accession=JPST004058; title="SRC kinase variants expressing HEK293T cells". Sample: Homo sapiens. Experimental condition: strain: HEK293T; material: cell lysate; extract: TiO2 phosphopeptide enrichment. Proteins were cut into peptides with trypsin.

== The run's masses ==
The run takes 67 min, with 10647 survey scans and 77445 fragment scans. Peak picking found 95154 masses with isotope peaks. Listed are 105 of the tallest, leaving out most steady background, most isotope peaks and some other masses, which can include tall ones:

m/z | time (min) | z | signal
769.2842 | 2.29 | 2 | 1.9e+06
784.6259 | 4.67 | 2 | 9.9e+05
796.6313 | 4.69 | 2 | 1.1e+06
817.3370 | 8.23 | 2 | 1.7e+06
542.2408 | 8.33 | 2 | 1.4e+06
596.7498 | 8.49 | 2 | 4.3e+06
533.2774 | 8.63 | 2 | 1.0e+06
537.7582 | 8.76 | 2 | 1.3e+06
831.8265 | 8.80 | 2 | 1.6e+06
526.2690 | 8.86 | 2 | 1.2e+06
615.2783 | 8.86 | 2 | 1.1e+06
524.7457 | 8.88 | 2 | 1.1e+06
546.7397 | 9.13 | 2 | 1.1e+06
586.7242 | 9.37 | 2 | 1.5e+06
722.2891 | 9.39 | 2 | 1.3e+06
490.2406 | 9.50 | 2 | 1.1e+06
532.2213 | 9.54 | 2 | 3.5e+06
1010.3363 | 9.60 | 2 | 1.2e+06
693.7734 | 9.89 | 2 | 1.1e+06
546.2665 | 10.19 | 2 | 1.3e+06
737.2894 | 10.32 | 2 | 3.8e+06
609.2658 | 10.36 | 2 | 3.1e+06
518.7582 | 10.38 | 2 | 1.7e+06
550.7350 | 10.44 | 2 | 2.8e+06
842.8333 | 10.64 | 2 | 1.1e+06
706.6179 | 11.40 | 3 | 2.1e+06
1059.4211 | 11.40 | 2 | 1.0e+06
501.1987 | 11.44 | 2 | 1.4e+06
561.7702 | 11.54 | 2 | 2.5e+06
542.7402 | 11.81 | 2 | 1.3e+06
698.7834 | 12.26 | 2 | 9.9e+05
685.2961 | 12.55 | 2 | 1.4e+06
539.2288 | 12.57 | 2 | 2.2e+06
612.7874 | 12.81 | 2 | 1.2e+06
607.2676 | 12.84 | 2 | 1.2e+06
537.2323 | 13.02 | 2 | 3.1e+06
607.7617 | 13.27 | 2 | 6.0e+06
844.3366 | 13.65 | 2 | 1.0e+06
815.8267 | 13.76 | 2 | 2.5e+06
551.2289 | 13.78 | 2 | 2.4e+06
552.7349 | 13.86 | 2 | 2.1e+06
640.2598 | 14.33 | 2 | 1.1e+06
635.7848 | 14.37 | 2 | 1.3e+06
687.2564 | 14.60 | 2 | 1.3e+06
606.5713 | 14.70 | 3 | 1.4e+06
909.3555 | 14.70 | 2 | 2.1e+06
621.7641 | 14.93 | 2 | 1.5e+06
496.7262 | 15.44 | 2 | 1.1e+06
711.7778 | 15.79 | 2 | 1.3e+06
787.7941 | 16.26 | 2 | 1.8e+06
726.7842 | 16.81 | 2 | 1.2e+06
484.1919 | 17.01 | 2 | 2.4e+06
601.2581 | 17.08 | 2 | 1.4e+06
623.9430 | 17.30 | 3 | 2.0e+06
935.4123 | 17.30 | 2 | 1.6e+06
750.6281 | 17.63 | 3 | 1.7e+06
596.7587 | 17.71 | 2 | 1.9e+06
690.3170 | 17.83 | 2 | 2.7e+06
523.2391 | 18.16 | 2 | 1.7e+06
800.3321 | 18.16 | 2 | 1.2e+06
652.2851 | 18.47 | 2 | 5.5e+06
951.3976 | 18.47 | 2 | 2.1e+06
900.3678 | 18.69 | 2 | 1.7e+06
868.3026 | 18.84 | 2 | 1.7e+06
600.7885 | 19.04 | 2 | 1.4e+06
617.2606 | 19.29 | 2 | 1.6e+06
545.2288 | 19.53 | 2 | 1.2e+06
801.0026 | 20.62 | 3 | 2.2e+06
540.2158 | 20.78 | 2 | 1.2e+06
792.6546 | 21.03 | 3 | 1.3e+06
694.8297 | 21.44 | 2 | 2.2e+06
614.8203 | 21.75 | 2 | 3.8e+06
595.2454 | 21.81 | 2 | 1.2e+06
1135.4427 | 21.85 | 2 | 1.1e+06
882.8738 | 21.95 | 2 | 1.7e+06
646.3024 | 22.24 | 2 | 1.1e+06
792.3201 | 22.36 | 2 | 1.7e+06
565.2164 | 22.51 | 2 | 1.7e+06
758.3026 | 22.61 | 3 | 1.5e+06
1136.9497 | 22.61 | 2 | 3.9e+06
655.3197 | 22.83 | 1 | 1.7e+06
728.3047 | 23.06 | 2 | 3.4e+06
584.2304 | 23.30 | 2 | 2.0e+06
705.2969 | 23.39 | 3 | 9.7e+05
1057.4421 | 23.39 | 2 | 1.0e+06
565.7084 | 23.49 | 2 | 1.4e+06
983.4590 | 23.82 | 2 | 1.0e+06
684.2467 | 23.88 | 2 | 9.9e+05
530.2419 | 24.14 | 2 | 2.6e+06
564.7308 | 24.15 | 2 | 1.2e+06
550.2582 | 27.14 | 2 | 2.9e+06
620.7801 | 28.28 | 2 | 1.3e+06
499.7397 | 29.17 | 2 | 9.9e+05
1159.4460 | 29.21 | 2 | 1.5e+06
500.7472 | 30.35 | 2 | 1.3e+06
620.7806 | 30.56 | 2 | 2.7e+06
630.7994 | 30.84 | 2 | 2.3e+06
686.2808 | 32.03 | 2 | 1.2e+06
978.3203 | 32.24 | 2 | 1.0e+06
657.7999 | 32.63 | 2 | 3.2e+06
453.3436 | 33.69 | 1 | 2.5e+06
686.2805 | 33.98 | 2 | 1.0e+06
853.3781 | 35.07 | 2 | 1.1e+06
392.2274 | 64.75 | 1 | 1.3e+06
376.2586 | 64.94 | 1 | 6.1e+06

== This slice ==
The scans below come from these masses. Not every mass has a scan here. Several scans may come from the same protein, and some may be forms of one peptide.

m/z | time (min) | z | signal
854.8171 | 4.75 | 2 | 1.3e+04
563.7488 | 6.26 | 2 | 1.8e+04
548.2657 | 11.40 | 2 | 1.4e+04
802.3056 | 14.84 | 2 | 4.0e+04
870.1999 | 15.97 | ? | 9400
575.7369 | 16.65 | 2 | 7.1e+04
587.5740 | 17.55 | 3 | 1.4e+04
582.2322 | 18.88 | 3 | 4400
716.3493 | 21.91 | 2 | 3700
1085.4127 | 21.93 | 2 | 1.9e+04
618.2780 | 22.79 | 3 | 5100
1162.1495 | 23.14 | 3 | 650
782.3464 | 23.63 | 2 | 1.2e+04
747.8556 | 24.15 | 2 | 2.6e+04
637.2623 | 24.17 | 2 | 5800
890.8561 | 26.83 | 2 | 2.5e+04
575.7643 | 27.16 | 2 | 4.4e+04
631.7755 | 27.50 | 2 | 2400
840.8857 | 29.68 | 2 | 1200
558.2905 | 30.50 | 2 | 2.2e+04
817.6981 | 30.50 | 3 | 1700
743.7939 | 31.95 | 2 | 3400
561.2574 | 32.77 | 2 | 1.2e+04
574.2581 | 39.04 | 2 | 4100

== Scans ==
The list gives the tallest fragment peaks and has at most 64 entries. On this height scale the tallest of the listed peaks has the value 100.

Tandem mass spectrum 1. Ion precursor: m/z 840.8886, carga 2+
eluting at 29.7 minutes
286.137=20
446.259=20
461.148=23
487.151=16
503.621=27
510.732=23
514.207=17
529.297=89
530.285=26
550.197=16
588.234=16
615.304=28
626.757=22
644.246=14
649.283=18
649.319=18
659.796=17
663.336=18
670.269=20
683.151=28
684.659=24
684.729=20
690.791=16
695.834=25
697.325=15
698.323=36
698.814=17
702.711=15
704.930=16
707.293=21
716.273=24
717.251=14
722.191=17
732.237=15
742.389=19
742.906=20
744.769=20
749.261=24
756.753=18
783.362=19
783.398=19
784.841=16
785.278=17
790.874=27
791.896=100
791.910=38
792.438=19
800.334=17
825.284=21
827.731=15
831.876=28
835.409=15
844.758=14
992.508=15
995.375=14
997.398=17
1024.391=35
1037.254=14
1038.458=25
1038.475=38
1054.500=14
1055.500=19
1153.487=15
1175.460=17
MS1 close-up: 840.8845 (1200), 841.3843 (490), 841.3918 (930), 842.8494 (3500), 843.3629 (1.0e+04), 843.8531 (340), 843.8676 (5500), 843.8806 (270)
Call: GVEPS[+79.9663]PS[+79.9663]PIKPGDIK, very likely
Source protein: Ubiquitin recognition factor in ER-associated degradation protein 1 (UFD1, Q92890)
Ions assigned:
286.137 b3
529.297 y5
550.197 b5
649.319 y12-98^2+
698.323 y12^2+
716.273 b7-98
791.896 p-98^2+
831.876 p-18^2+
1024.391 b9
1054.500 b10-98

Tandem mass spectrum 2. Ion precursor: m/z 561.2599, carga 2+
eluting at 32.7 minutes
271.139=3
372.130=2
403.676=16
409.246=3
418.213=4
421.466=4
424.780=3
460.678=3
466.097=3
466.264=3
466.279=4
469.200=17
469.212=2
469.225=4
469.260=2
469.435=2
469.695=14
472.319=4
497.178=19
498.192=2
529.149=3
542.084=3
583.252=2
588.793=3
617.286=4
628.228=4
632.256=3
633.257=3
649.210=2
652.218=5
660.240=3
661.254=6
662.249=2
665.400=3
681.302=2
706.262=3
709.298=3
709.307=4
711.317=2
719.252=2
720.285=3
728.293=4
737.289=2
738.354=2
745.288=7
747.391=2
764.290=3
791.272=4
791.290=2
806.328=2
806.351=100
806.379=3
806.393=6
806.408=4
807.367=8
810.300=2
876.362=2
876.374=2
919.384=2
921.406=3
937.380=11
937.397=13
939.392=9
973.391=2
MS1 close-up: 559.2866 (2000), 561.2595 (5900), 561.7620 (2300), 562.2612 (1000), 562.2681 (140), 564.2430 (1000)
Call: AIMPY[+79.9663]GVYK, very likely or AIMPYGVY[+79.9663]K, long shot
Source protein: Arginyl-tRNA--protein transferase 1 (ATE1, O95260)
Ions assigned, taking the likeliest candidate:
403.676 y6^2+
409.246 y3
466.264 y4
469.200 y7^2+
497.178 int. PY[+79.9663]GV
660.240 int. PY[+79.9663]GVY
709.298 y5
806.351 y6
937.397 y7

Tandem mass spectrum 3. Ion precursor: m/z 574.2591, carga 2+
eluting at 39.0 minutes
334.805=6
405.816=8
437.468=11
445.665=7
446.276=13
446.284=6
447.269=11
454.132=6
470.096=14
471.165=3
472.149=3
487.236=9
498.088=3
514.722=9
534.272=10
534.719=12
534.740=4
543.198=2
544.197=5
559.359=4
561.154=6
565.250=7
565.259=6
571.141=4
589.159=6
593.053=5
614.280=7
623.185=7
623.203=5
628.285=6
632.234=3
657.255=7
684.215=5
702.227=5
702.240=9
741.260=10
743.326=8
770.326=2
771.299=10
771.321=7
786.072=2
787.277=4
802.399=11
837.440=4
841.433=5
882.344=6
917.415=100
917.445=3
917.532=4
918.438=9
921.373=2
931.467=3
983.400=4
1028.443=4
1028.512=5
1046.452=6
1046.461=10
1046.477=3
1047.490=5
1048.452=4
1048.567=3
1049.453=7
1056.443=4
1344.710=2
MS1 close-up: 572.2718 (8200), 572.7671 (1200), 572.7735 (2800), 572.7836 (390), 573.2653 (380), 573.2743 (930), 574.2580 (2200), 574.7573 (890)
Call: TEDY[+79.9663]LWLK, near certain
Source protein: Nuclear pore complex protein Nup93 (NUP93, Q8N1F7)
Ions assigned:
446.276 y3
472.149 int. DY[+79.9663]L
514.722 y7-18^2+
543.198 int. Y[+79.9663]LW
559.359 y4
565.250 p-18^2+
571.141 b4-18
589.159 b4
702.240 b5
802.399 y5
917.415 y6
983.400 b7-18
1028.443 y7-18
1046.461 y7

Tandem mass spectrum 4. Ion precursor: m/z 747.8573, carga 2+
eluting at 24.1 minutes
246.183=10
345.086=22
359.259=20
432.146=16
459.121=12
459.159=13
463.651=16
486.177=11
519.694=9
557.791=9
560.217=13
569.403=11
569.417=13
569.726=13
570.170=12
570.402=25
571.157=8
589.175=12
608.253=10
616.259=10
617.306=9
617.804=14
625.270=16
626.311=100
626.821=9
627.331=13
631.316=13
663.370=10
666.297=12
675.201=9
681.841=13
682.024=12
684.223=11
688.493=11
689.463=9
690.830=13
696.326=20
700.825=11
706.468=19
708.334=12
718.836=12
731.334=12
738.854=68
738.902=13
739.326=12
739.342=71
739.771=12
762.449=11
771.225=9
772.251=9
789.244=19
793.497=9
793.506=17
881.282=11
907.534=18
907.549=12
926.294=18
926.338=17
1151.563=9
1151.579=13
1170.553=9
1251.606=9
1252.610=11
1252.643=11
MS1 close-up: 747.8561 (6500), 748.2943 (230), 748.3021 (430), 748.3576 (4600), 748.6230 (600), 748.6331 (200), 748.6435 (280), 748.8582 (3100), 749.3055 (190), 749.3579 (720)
Call: NETY[+79.9663]NSHPLLVK, near certain
Source protein: THO complex subunit 2 (THOC2, Q8NI27)
Ions assigned:
246.183 y2
345.086 int. TY[+79.9663]
359.259 y3
463.651 b7^2+
560.217 b9-17^2+
569.403 y5
570.170 b4-18
616.259 b10-18^2+
617.306 y10-18^2+
617.804 y10-17^2+
625.270 b10^2+
626.311 y10^2+
666.297 b11-17^2+
690.830 y11^2+
706.468 y6
738.854 p-18^2+
739.342 p-17^2+
771.225 b6-18
789.244 b6
793.497 y7
907.534 y8
926.294 b7
1251.606 y10
1252.610 y10 M+1

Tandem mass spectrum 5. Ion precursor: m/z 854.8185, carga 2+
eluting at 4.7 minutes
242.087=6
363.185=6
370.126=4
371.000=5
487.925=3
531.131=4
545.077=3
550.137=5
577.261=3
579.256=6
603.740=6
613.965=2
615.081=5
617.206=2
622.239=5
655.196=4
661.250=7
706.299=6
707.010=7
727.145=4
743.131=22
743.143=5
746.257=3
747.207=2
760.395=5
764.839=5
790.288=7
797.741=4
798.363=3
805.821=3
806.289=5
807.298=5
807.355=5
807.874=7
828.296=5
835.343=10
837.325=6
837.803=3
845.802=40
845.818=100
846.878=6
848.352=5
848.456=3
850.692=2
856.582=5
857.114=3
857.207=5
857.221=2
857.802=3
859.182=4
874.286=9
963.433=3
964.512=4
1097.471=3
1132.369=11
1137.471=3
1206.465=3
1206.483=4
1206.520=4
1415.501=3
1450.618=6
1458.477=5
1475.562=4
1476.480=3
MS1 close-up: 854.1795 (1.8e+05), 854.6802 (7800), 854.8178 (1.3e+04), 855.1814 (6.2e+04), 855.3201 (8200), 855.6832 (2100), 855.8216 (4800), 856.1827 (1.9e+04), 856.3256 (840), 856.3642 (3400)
Call: EEEDY[+79.9663]KEENNDSK, near certain
Source protein: Ribosome biogenesis protein BMS1 homolog (BMS1, Q14692)
Ions assigned:
370.126 b3-18
577.261 y5
603.740 y9^2+
661.250 y10^2+
706.299 y6
790.288 y12^2+
805.821 p-98^2+
835.343 y7
845.802 p-18^2+
874.286 b6
963.433 y8
1132.369 b8
1206.465 y9

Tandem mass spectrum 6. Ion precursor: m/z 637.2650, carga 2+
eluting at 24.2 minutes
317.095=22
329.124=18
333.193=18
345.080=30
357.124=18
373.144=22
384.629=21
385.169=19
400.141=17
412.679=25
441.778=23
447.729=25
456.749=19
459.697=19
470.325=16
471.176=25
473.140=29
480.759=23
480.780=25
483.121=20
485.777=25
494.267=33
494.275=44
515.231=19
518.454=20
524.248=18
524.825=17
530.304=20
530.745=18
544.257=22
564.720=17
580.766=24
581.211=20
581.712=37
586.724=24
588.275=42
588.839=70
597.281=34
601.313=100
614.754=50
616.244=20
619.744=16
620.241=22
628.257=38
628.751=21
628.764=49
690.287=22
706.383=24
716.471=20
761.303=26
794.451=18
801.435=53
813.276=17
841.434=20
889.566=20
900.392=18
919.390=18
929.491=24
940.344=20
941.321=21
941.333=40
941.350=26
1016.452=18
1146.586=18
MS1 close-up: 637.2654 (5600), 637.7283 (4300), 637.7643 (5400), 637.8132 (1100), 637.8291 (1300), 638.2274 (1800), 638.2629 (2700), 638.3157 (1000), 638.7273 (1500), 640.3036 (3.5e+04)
Call: Y[+79.9663]RLY[+79.9663]GQWK, very likely
Source protein: THO complex subunit 2 (THOC2, Q8NI27)
Ions assigned:
333.193 y2
400.141 b2
471.176 b6^2+
588.275 p-98^2+
628.257 p-18^2+
628.751 p-17^2+
628.764 p-18^2+ M+1
761.303 y5
813.276 b5
941.333 b6

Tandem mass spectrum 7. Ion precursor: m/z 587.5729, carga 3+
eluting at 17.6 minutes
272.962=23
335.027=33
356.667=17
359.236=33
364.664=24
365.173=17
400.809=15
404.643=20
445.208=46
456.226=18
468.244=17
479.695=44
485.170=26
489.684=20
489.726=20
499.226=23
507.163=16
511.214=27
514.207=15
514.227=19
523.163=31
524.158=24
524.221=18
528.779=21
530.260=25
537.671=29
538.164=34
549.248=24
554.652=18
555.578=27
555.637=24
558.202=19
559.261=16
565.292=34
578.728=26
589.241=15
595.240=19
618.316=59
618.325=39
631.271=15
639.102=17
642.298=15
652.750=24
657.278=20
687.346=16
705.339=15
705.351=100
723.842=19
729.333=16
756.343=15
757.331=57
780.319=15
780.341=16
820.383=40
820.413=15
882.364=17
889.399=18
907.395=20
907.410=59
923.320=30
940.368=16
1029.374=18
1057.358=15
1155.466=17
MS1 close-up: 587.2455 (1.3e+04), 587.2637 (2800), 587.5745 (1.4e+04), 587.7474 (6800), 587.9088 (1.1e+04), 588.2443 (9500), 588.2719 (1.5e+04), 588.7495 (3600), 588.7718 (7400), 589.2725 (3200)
Call: DSGRGDS[+79.9663]VSDSGSDALR, likely or DS[+79.9663]GRGDSVSDSGSDALR, long shot
Source protein: Programmed cell death protein 4 (PDCD4, Q53EL6)
Ions assigned, taking the likeliest candidate:
359.236 y3
445.208 y9-18^2+
479.695 b10-98^2+
578.728 y11-17^2+
595.240 b13-98^2+
618.325 y6
652.750 b14-98^2+
687.346 y7-18
705.351 y7
820.383 y8
889.399 y9-18
907.410 y9
923.320 b9-18
1155.466 y11-18

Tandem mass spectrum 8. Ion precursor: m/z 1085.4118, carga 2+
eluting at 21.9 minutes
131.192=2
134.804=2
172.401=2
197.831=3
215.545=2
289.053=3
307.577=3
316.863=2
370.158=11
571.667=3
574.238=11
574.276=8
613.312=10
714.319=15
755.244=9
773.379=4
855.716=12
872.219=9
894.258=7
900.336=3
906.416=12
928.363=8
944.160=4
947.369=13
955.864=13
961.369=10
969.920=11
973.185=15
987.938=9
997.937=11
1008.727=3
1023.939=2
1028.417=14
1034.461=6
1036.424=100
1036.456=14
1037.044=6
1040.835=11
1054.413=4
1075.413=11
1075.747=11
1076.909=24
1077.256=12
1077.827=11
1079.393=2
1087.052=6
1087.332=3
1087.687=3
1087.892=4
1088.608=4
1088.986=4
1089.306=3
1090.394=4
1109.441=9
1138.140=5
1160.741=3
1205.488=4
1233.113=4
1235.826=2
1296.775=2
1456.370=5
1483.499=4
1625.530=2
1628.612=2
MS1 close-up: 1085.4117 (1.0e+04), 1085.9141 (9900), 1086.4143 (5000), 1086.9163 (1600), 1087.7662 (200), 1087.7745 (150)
Call: KDSNELS[+79.9663]DS[+79.9663]AGEEDSADLK, toss-up or KDSNELSDS[+79.9663]AGEEDS[+79.9663]ADLK, long shot
Source protein: ATPase MORC2 (MORC2, Q9Y6X9), if the peptide is right
Ions assigned, taking the likeliest candidate:
574.238 b5
906.416 y8
1034.461 y10
1036.424 p-98^2+
1076.909 p-17^2+
1483.499 y13

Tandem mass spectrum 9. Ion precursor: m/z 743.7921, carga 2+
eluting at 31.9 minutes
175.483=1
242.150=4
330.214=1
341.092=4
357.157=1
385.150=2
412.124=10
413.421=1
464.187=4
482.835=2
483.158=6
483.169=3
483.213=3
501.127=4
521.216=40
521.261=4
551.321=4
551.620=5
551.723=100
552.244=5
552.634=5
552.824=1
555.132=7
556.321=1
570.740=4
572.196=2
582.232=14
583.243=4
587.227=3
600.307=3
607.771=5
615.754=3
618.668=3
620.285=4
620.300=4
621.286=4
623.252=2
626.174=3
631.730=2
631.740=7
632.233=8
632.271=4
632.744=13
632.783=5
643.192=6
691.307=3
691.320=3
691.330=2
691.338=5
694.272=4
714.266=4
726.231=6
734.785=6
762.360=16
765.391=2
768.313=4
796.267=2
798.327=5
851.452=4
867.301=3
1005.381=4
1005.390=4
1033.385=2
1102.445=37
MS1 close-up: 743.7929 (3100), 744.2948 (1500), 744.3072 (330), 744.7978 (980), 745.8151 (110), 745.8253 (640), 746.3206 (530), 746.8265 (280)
Call: [-17.0265]-QLC[+57.0215]PY[+79.9663]AAVGEC[+57.0215]R, very likely
Source protein: E3 ubiquitin-protein ligase makorin-1 (MKRN1, Q9UHC7)
Ions assigned:
242.150 int. AAV
341.092 int. PY[+79.9663]
357.157 a3
385.150 b3
412.124 int. PY[+79.9663]A
464.187 y3
521.216 y4
551.723 y9^2+
582.232 int. PY[+79.9663]AAV
620.285 y5
631.740 y10^2+
691.320 y6
734.785 p-18^2+
762.360 y7
796.267 b6
867.301 b7
1005.390 y8
1102.445 y9

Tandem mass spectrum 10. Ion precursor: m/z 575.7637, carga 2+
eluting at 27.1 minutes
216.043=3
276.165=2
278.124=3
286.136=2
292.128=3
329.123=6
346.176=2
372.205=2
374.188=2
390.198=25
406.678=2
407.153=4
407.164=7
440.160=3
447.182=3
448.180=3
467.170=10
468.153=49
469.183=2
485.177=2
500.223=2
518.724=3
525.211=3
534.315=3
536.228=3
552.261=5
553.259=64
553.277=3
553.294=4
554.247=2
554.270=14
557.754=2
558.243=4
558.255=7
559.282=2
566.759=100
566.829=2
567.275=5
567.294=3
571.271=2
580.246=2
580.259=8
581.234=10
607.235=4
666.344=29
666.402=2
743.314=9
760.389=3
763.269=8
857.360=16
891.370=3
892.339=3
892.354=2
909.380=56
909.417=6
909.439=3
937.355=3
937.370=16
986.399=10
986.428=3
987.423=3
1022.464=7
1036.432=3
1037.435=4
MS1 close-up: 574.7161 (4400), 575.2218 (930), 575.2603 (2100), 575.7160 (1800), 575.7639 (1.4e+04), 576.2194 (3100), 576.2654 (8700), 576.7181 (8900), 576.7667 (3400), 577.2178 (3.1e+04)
Call: QIY[+79.9663]IYNEK, near certain
Source protein: Nuclear pore complex protein Nup93 (NUP93, Q8N1F7)
Ions assigned:
216.043 Imm-Y(ph)
390.198 y3
407.153 int. YNE
467.170 b3-18
468.153 b3-17
485.177 b3
536.228 y4-17
553.259 y4
566.759 p-18^2+
580.259 b4-18
581.234 b4-17
666.344 y5
743.314 b5-18
857.360 b6-18
891.370 y6-18
892.354 y6-17
909.380 y6
986.399 b7-18
1022.464 y7

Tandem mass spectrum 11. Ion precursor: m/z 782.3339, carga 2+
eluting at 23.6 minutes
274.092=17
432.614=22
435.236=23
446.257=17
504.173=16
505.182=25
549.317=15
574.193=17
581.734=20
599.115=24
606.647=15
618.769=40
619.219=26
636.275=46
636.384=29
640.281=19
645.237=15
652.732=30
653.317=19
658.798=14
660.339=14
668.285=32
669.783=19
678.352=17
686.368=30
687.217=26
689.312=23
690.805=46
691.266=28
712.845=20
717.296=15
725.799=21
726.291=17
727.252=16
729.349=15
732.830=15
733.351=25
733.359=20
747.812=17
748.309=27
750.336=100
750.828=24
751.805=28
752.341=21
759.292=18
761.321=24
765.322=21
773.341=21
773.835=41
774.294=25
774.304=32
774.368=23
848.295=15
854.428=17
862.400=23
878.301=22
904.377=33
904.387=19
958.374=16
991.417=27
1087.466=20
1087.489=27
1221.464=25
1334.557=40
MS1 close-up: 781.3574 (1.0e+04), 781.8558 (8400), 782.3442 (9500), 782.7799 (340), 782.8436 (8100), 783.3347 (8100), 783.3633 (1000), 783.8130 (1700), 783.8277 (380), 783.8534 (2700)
Call: IDTM[+15.9949]GTY[+79.9663]HGMTLK, very likely
Source protein: Parafibromin (CDC73, Q6P1J9)
Ions assigned:
549.317 y5
652.732 b11^2+
668.285 y11^2+
686.368 y6
725.799 y12^2+
733.351 p-98^2+
750.336 p-64^2+
773.341 p-18^2+
773.835 p-17^2+
878.301 b7
1087.466 y9

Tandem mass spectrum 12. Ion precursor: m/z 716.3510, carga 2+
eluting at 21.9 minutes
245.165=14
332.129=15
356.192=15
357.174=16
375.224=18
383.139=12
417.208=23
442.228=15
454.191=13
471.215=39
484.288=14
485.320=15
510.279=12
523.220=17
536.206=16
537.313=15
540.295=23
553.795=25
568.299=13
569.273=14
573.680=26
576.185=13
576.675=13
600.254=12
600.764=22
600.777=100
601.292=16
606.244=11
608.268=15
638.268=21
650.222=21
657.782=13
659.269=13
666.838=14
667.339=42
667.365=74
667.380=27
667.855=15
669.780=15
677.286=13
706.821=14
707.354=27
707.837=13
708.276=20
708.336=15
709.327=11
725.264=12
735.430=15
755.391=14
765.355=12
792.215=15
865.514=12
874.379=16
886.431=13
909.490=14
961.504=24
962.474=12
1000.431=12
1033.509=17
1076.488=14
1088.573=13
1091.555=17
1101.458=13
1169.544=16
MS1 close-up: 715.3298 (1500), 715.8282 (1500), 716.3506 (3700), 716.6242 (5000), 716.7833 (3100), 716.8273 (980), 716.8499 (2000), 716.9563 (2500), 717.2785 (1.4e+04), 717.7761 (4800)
Call: NLQDPVPKES[+79.9663]PK, very likely
Source protein: Centromere-associated protein E (CENPE, Q02224)
Ions assigned:
356.192 b3
357.174 int. LQD
442.228 y4-98
454.191 b4-17
471.215 b4
553.795 y10-98^2+
667.339 b6
667.365 p-98^2+
667.380 y6-98
707.354 p-18^2+
707.837 p-17^2+
708.336 p-17^2+ M+1
765.355 y6
1076.488 y9

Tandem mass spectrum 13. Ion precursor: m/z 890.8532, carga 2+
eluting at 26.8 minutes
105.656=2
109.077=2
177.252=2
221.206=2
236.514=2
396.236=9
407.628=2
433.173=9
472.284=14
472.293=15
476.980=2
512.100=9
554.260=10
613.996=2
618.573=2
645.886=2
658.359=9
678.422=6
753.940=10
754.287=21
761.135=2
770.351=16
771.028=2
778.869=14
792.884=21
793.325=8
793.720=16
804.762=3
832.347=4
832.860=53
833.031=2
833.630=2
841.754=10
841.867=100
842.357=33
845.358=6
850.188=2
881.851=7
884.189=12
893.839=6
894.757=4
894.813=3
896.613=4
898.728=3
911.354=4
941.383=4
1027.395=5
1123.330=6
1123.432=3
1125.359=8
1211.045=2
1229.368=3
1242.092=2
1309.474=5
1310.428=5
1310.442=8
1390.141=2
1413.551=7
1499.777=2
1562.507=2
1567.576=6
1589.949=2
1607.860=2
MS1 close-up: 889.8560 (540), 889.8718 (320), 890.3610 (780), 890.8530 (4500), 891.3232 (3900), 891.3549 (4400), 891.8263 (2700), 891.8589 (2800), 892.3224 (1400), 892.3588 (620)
Call: RGS[+79.9663]LEMSS[+79.9663]DGEPLSR, toss-up or RGS[+79.9663]LEMS[+79.9663]SDGEPLSR, long shot
Source protein: Zinc finger protein AEBP2 (AEBP2, Q6ZN18)
Ions assigned, taking the likeliest candidate:
396.236 b4-98
472.284 y4
658.359 y6
754.287 b6
841.867 p-98^2+
881.851 p-18^2+
1027.395 y9
1123.330 b9
1567.576 y13

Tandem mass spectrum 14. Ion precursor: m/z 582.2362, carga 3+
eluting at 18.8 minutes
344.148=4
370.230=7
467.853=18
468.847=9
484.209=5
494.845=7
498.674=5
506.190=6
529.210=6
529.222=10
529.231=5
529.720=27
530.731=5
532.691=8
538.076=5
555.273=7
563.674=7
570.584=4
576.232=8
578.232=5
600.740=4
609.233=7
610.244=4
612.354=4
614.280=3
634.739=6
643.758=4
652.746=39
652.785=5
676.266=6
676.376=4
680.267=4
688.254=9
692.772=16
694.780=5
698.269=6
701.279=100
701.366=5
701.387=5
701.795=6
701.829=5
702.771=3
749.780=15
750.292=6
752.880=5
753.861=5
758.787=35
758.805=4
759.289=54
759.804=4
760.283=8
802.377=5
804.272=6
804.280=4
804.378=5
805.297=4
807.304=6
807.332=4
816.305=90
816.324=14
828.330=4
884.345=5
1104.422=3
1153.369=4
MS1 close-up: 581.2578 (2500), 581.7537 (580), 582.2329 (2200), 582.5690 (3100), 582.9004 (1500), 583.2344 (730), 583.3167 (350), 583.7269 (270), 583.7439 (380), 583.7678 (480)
Call: LDDPSC[+57.0215]PRPEC[+57.0215]Y[+79.9663]R, near certain
Source protein: Eukaryotic translation initiation factor 2 subunit 3B (EIF2S3B, Q2VIR3) (or a close relative)
Ions assigned:
344.148 b3
467.853 y10^3+
529.222 y7^2+
576.232 p-18^3+
609.233 y8^2+
652.746 y9^2+
688.254 b6
692.772 y10-17^2+
701.279 y10^2+
749.780 y11-18^2+
758.787 y11^2+
759.289 y11^2+ M+1
804.272 y5
807.304 y12-18^2+
816.305 y12^2+

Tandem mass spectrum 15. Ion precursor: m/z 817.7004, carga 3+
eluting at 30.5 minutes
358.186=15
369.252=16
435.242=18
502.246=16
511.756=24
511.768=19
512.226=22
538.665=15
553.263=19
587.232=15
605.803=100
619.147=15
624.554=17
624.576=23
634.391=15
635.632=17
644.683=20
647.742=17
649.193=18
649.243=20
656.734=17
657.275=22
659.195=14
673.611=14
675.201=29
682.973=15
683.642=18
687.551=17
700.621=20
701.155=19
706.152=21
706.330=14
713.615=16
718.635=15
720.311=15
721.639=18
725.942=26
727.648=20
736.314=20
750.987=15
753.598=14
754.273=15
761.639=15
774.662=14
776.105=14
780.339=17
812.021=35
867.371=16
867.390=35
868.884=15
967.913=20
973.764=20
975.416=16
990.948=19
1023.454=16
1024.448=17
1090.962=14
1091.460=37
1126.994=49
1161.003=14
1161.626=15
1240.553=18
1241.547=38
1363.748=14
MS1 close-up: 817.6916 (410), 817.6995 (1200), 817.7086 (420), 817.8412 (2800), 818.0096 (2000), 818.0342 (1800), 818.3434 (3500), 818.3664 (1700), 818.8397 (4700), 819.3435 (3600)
Call: ISATEDTPEAEGEVPELY[+79.9663]HQR, toss-up
Source protein: KIF-binding protein (KIFBP, Q96EK5), if the peptide is right
Ions assigned:
502.246 b5
750.987 y19^3+
812.021 p-17^3+
867.371 y14^2+
975.416 y16^2+
1161.003 y20-17^2+

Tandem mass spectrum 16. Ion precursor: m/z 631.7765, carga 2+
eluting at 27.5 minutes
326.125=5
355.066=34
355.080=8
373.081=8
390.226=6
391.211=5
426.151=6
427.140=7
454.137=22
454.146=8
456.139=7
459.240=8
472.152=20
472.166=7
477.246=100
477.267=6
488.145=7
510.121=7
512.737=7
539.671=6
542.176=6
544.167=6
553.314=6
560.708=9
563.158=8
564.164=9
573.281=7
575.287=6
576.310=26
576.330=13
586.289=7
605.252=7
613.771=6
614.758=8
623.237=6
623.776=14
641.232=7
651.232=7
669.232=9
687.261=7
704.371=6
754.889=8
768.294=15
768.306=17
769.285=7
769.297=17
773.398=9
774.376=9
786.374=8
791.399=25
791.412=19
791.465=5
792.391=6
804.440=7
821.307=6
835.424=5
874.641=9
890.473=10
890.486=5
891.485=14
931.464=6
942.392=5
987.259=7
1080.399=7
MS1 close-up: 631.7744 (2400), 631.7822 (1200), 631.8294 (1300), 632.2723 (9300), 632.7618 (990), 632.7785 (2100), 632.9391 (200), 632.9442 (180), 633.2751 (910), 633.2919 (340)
Call: EY[+79.9663]VSQVSWGK, near certain
Source protein: Coiled-coil domain-containing protein 8 (CCDC8, Q9H0W5)
Ions assigned:
355.066 b2-18
373.081 b2
454.137 b3-18
459.240 y4-18
472.152 b3
477.246 y4
576.310 y5
669.232 b5-18
704.371 y6
768.294 b6-18
769.285 b6-17
773.398 y7-18
774.376 y7-17
791.399 y7
890.473 y8

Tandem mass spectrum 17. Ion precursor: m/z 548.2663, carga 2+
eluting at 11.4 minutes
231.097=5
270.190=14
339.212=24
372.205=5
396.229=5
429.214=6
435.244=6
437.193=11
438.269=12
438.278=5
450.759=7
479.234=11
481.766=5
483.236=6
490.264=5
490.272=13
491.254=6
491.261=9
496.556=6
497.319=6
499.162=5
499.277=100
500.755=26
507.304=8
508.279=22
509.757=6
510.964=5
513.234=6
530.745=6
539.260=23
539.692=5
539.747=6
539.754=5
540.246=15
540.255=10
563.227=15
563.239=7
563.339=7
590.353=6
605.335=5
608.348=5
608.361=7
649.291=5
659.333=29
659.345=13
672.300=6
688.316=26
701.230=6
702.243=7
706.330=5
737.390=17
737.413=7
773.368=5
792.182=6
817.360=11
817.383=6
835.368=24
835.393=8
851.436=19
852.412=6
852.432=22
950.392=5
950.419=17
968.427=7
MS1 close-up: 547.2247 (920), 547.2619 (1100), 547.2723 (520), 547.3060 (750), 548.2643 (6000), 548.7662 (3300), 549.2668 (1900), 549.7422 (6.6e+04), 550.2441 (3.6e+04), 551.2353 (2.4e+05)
Call: RLS[+79.9663]PATENK, near certain
Source protein: Nuclear pore complex protein Nup93 (NUP93, Q8N1F7)
Ions assigned:
231.097 int. TE
270.190 b2
339.212 b3-98
437.193 b3
491.254 y4
499.277 p-98^2+
507.304 b5-98
513.234 int. PATEN
539.260 p-18^2+
539.747 p-17^2+
608.348 b6-98
659.333 y6
688.316 b6-18
706.330 b6
737.390 b7-98
817.360 b7-18
835.368 b7
851.436 b8-98

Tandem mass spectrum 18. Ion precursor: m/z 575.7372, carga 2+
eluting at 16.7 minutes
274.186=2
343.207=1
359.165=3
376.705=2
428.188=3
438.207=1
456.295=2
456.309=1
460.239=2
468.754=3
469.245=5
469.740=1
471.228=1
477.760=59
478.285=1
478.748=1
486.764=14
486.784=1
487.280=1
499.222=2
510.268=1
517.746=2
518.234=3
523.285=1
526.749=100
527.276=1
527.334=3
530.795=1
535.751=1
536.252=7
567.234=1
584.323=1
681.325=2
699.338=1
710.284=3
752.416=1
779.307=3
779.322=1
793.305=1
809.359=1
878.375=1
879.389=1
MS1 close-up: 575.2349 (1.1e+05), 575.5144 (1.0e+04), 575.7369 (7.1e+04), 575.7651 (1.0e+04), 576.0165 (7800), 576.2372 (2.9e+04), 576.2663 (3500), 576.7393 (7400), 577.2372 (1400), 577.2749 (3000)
Call: RSDS[+79.9663]AIS[+79.9663]VR, near certain
Source protein: E3 ubiquitin-protein ligase TRAF7 (TRAF7, Q6Q0C0)
Ions assigned:
274.186 y2
343.207 y3-98
359.165 b3
428.188 b4-98
456.295 y4-98
499.222 b5-98
526.749 p-98^2+
527.334 y5-98
536.252 y4-18
567.234 p-17^2+
710.284 b6
779.307 b7-98
809.359 y7-98
878.375 b8-98

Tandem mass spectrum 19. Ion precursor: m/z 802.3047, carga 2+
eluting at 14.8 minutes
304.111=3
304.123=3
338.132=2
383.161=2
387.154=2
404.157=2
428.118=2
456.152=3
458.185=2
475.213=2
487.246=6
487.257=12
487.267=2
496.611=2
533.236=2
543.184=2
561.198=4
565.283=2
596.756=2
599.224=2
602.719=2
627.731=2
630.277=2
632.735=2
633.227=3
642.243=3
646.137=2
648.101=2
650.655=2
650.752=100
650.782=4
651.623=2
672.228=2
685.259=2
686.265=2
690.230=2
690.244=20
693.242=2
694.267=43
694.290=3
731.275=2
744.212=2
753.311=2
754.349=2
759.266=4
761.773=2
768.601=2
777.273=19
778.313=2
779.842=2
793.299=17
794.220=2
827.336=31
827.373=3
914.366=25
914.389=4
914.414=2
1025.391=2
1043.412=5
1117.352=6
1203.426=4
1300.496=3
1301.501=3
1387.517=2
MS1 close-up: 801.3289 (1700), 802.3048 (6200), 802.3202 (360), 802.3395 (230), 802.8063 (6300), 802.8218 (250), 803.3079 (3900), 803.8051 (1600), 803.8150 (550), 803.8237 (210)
Call: SESPC[+57.0215]ESPY[+79.9663]PNEK, near certain
Source protein: THO complex subunit 2 (THOC2, Q8NI27)
Ions assigned:
304.111 b3
383.161 b4-18
487.246 y4
543.184 b5-18
561.198 b5
642.243 y10-17^2+
650.752 y10^2+
672.228 b6-18
685.259 y11-18^2+
690.244 b6
694.267 y11^2+
753.311 p-98^2+
759.266 b7-18
777.273 b7
793.299 p-18^2+
827.336 y6
914.366 y7
1025.391 y8-18
1043.412 y8
1117.352 b9
1203.426 y9
1300.496 y10
1301.501 y10 M+1
1387.517 y11

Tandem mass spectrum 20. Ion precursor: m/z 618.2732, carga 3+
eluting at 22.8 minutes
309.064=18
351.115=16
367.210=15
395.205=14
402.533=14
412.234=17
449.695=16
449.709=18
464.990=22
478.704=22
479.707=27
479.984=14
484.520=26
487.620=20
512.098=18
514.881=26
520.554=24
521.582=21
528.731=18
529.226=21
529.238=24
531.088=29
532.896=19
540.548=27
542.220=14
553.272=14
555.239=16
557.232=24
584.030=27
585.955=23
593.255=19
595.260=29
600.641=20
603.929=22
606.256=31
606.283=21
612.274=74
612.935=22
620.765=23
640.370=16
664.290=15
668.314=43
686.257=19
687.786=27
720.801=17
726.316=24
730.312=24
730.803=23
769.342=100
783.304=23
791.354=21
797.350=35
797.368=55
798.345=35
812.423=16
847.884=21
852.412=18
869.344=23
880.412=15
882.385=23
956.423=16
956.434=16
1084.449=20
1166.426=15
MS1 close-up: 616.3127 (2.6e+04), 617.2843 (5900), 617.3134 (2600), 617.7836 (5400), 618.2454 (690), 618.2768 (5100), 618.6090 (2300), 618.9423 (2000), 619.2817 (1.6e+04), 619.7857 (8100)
Call: ASVHC[+57.0215]LETGEY[+79.9663]THIR, near certain
Source protein: THO complex subunit 2 (THOC2, Q8NI27)
Ions assigned:
367.210 a4
395.205 b4
449.695 y6^2+
449.709 b8^2+
528.731 y8^2+
555.239 b5
593.255 y9^2+
612.274 p-18^3+
668.314 b6
720.801 y11-18^2+
769.342 y5
783.304 b13^2+
797.368 b7
798.345 y12^2+
847.884 y13^2+
880.412 b8-18
882.385 y14-18^2+

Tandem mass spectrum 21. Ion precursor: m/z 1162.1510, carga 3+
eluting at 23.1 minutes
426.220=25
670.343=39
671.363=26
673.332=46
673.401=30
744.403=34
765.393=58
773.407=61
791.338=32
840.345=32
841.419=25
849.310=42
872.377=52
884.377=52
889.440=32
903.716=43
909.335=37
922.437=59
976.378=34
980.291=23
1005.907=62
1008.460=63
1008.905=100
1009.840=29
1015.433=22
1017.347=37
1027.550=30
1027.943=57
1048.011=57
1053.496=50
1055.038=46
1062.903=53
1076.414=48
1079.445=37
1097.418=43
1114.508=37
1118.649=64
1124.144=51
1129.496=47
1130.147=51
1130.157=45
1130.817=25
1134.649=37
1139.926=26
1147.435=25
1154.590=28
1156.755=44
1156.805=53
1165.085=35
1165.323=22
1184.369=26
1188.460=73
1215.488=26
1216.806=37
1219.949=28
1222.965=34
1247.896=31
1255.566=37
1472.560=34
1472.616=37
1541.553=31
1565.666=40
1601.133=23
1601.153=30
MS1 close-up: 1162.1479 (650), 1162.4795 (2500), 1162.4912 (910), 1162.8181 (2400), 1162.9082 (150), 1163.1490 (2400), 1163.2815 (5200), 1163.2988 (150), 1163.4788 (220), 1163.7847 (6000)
Call: none found

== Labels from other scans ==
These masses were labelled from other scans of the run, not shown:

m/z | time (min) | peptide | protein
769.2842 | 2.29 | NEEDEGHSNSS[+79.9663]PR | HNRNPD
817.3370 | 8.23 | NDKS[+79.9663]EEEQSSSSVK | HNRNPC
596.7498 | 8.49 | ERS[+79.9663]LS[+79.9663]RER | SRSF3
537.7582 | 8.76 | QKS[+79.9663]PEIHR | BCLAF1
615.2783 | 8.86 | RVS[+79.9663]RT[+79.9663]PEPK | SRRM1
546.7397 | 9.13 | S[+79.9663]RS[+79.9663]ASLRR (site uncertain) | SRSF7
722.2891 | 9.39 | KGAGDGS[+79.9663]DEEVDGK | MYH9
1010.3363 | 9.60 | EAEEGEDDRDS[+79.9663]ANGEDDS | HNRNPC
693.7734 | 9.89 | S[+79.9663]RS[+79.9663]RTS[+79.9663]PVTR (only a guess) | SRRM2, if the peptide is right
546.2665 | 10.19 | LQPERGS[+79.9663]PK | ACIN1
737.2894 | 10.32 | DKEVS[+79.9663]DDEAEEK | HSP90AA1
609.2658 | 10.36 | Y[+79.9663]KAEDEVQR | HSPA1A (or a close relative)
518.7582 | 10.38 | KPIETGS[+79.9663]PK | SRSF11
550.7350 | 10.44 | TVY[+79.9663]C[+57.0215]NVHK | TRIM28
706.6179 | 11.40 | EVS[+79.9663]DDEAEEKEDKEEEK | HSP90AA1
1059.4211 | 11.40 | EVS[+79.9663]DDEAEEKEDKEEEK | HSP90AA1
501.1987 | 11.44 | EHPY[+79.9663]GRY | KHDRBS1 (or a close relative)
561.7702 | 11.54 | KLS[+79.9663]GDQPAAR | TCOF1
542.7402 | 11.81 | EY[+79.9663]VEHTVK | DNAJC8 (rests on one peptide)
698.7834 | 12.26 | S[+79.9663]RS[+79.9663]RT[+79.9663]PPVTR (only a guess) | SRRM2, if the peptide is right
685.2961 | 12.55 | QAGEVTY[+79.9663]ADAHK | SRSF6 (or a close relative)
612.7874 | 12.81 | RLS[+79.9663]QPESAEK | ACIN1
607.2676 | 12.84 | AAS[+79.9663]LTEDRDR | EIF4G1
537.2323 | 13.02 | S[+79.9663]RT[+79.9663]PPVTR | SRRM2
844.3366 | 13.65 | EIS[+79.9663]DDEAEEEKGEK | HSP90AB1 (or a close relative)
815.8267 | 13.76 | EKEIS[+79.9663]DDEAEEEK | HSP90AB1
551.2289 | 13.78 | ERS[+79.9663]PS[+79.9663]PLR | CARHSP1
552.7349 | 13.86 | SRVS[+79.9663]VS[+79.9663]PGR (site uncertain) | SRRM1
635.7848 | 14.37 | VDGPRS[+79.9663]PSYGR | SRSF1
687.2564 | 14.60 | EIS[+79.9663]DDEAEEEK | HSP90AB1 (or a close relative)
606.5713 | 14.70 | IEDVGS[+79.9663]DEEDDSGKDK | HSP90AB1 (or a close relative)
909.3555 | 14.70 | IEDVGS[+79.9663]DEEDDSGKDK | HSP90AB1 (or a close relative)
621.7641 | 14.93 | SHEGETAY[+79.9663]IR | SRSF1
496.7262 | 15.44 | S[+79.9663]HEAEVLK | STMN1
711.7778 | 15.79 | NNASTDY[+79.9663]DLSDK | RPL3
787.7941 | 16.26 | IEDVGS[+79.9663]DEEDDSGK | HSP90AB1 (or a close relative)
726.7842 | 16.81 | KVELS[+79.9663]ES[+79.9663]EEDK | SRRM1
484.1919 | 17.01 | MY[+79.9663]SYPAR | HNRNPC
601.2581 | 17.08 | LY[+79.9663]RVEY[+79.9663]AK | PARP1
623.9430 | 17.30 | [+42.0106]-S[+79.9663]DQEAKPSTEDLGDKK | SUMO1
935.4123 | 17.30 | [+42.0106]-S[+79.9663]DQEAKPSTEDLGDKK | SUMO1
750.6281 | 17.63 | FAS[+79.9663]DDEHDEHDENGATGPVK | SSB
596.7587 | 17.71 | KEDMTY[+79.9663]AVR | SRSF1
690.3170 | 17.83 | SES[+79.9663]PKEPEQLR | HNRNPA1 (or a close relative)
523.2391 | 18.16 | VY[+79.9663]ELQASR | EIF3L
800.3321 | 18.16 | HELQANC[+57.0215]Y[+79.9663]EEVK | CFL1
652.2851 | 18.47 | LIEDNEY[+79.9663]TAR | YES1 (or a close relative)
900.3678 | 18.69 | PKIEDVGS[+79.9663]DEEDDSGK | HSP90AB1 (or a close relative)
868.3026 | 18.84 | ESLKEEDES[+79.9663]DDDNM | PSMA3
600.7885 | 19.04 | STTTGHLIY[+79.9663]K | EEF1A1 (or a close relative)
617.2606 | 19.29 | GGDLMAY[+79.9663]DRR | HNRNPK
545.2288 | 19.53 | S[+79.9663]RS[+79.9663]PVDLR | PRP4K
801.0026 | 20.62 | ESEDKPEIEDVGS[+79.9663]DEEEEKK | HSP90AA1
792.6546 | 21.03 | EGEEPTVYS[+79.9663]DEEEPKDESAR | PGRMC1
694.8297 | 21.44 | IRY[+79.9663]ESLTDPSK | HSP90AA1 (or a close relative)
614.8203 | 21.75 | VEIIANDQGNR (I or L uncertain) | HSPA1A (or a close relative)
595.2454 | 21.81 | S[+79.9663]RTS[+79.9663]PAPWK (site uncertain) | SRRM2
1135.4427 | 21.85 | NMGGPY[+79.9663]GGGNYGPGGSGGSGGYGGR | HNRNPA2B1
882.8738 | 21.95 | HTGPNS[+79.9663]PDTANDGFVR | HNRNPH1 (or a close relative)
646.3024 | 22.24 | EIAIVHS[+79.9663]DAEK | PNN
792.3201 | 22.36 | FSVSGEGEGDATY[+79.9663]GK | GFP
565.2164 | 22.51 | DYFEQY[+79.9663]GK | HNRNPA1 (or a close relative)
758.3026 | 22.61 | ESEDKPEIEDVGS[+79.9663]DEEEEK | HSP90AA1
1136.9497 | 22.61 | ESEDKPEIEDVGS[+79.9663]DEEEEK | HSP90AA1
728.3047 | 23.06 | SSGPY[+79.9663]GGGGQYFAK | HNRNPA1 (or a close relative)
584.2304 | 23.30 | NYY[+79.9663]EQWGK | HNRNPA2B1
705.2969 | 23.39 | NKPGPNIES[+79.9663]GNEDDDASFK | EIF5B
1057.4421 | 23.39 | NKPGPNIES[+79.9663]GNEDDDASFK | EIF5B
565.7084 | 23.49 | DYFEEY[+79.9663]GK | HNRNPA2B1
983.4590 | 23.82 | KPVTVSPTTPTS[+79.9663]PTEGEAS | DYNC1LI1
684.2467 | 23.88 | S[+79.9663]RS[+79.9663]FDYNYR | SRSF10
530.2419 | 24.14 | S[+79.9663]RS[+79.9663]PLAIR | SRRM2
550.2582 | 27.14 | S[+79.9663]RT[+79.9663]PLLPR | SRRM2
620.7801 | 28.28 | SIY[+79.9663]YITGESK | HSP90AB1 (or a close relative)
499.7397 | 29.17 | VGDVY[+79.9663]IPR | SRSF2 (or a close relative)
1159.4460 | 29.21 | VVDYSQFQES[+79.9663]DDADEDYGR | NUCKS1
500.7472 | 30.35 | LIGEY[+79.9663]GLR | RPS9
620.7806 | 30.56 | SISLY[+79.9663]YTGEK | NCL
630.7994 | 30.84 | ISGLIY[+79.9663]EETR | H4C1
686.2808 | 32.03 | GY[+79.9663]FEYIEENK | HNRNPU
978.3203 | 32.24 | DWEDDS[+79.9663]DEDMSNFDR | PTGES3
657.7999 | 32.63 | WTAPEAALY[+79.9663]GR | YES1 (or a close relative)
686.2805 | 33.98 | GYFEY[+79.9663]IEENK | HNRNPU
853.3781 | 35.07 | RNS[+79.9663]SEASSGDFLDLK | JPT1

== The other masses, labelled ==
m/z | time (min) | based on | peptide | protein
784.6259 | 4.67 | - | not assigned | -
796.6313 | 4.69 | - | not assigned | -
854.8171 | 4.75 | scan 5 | EEEDY[+79.9663]KEENNDSK | BMS1
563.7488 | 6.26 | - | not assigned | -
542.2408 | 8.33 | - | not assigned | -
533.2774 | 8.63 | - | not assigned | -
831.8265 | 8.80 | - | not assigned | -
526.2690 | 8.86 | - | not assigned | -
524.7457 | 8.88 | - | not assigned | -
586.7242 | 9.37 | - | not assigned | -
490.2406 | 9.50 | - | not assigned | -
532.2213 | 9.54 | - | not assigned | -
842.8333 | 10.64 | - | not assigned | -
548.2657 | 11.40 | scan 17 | RLS[+79.9663]PATENK | NUP93
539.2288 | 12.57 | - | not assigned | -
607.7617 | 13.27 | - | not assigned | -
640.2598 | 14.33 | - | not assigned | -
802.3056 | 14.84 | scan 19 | SESPC[+57.0215]ESPY[+79.9663]PNEK | THOC2
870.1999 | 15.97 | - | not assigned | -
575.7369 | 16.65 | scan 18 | RSDS[+79.9663]AIS[+79.9663]VR | TRAF7
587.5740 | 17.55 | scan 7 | DSGRGDS[+79.9663]VSDSGSDALR (site uncertain) | PDCD4
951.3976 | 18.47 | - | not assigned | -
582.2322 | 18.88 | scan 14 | LDDPSC[+57.0215]PRPEC[+57.0215]Y[+79.9663]R | EIF2S3B (or a close relative)
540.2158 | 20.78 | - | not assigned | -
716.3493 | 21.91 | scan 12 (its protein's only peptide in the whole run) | NLQDPVPKES[+79.9663]PK | CENPE (rests on one peptide)
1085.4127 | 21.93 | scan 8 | KDSNELS[+79.9663]DS[+79.9663]AGEEDSADLK (uncertain) | MORC2, if the peptide is right
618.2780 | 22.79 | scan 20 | ASVHC[+57.0215]LETGEY[+79.9663]THIR | THOC2
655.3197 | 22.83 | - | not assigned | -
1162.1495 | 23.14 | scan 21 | not assigned | -
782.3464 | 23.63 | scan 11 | IDTM[+15.9949]GTY[+79.9663]HGMTLK | CDC73
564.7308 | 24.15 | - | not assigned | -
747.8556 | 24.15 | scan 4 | NETY[+79.9663]NSHPLLVK | THOC2
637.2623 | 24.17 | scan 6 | Y[+79.9663]RLY[+79.9663]GQWK | THOC2
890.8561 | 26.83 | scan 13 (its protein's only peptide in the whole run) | RGS[+79.9663]LEMSS[+79.9663]DGEPLSR (site uncertain) | AEBP2 (rests on one peptide)
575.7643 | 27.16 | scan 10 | QIY[+79.9663]IYNEK | NUP93
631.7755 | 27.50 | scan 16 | EY[+79.9663]VSQVSWGK | CCDC8
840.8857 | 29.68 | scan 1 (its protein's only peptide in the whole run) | GVEPS[+79.9663]PS[+79.9663]PIKPGDIK | UFD1 (rests on one peptide)
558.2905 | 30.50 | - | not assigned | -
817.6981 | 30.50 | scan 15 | ISATEDTPEAEGEVPELY[+79.9663]HQR (uncertain) | KIFBP, if the peptide is right
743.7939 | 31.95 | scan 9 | [-17.0265]-QLC[+57.0215]PY[+79.9663]AAVGEC[+57.0215]R | MKRN1
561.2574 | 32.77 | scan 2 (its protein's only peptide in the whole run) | AIMPY[+79.9663]GVYK (site uncertain) | ATE1 (rests on one peptide)
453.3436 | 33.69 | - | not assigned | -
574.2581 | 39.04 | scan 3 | TEDY[+79.9663]LWLK | NUP93
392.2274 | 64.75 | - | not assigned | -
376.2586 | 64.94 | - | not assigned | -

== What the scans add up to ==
- Scans 3, 10 and 17: 3 peptides of Nuclear pore complex protein Nup93 (NUP93, Q8N1F7). These scans cover residues 188-195, 362-370 and 410-417 of its 819 residues.
- Scans 4, 6, 19 and 20: 4 peptides of THO complex subunit 2 (THOC2, Q8NI27). These scans cover residues 521-540, 1107-1121 and 1514-1526 of its 1593 residues.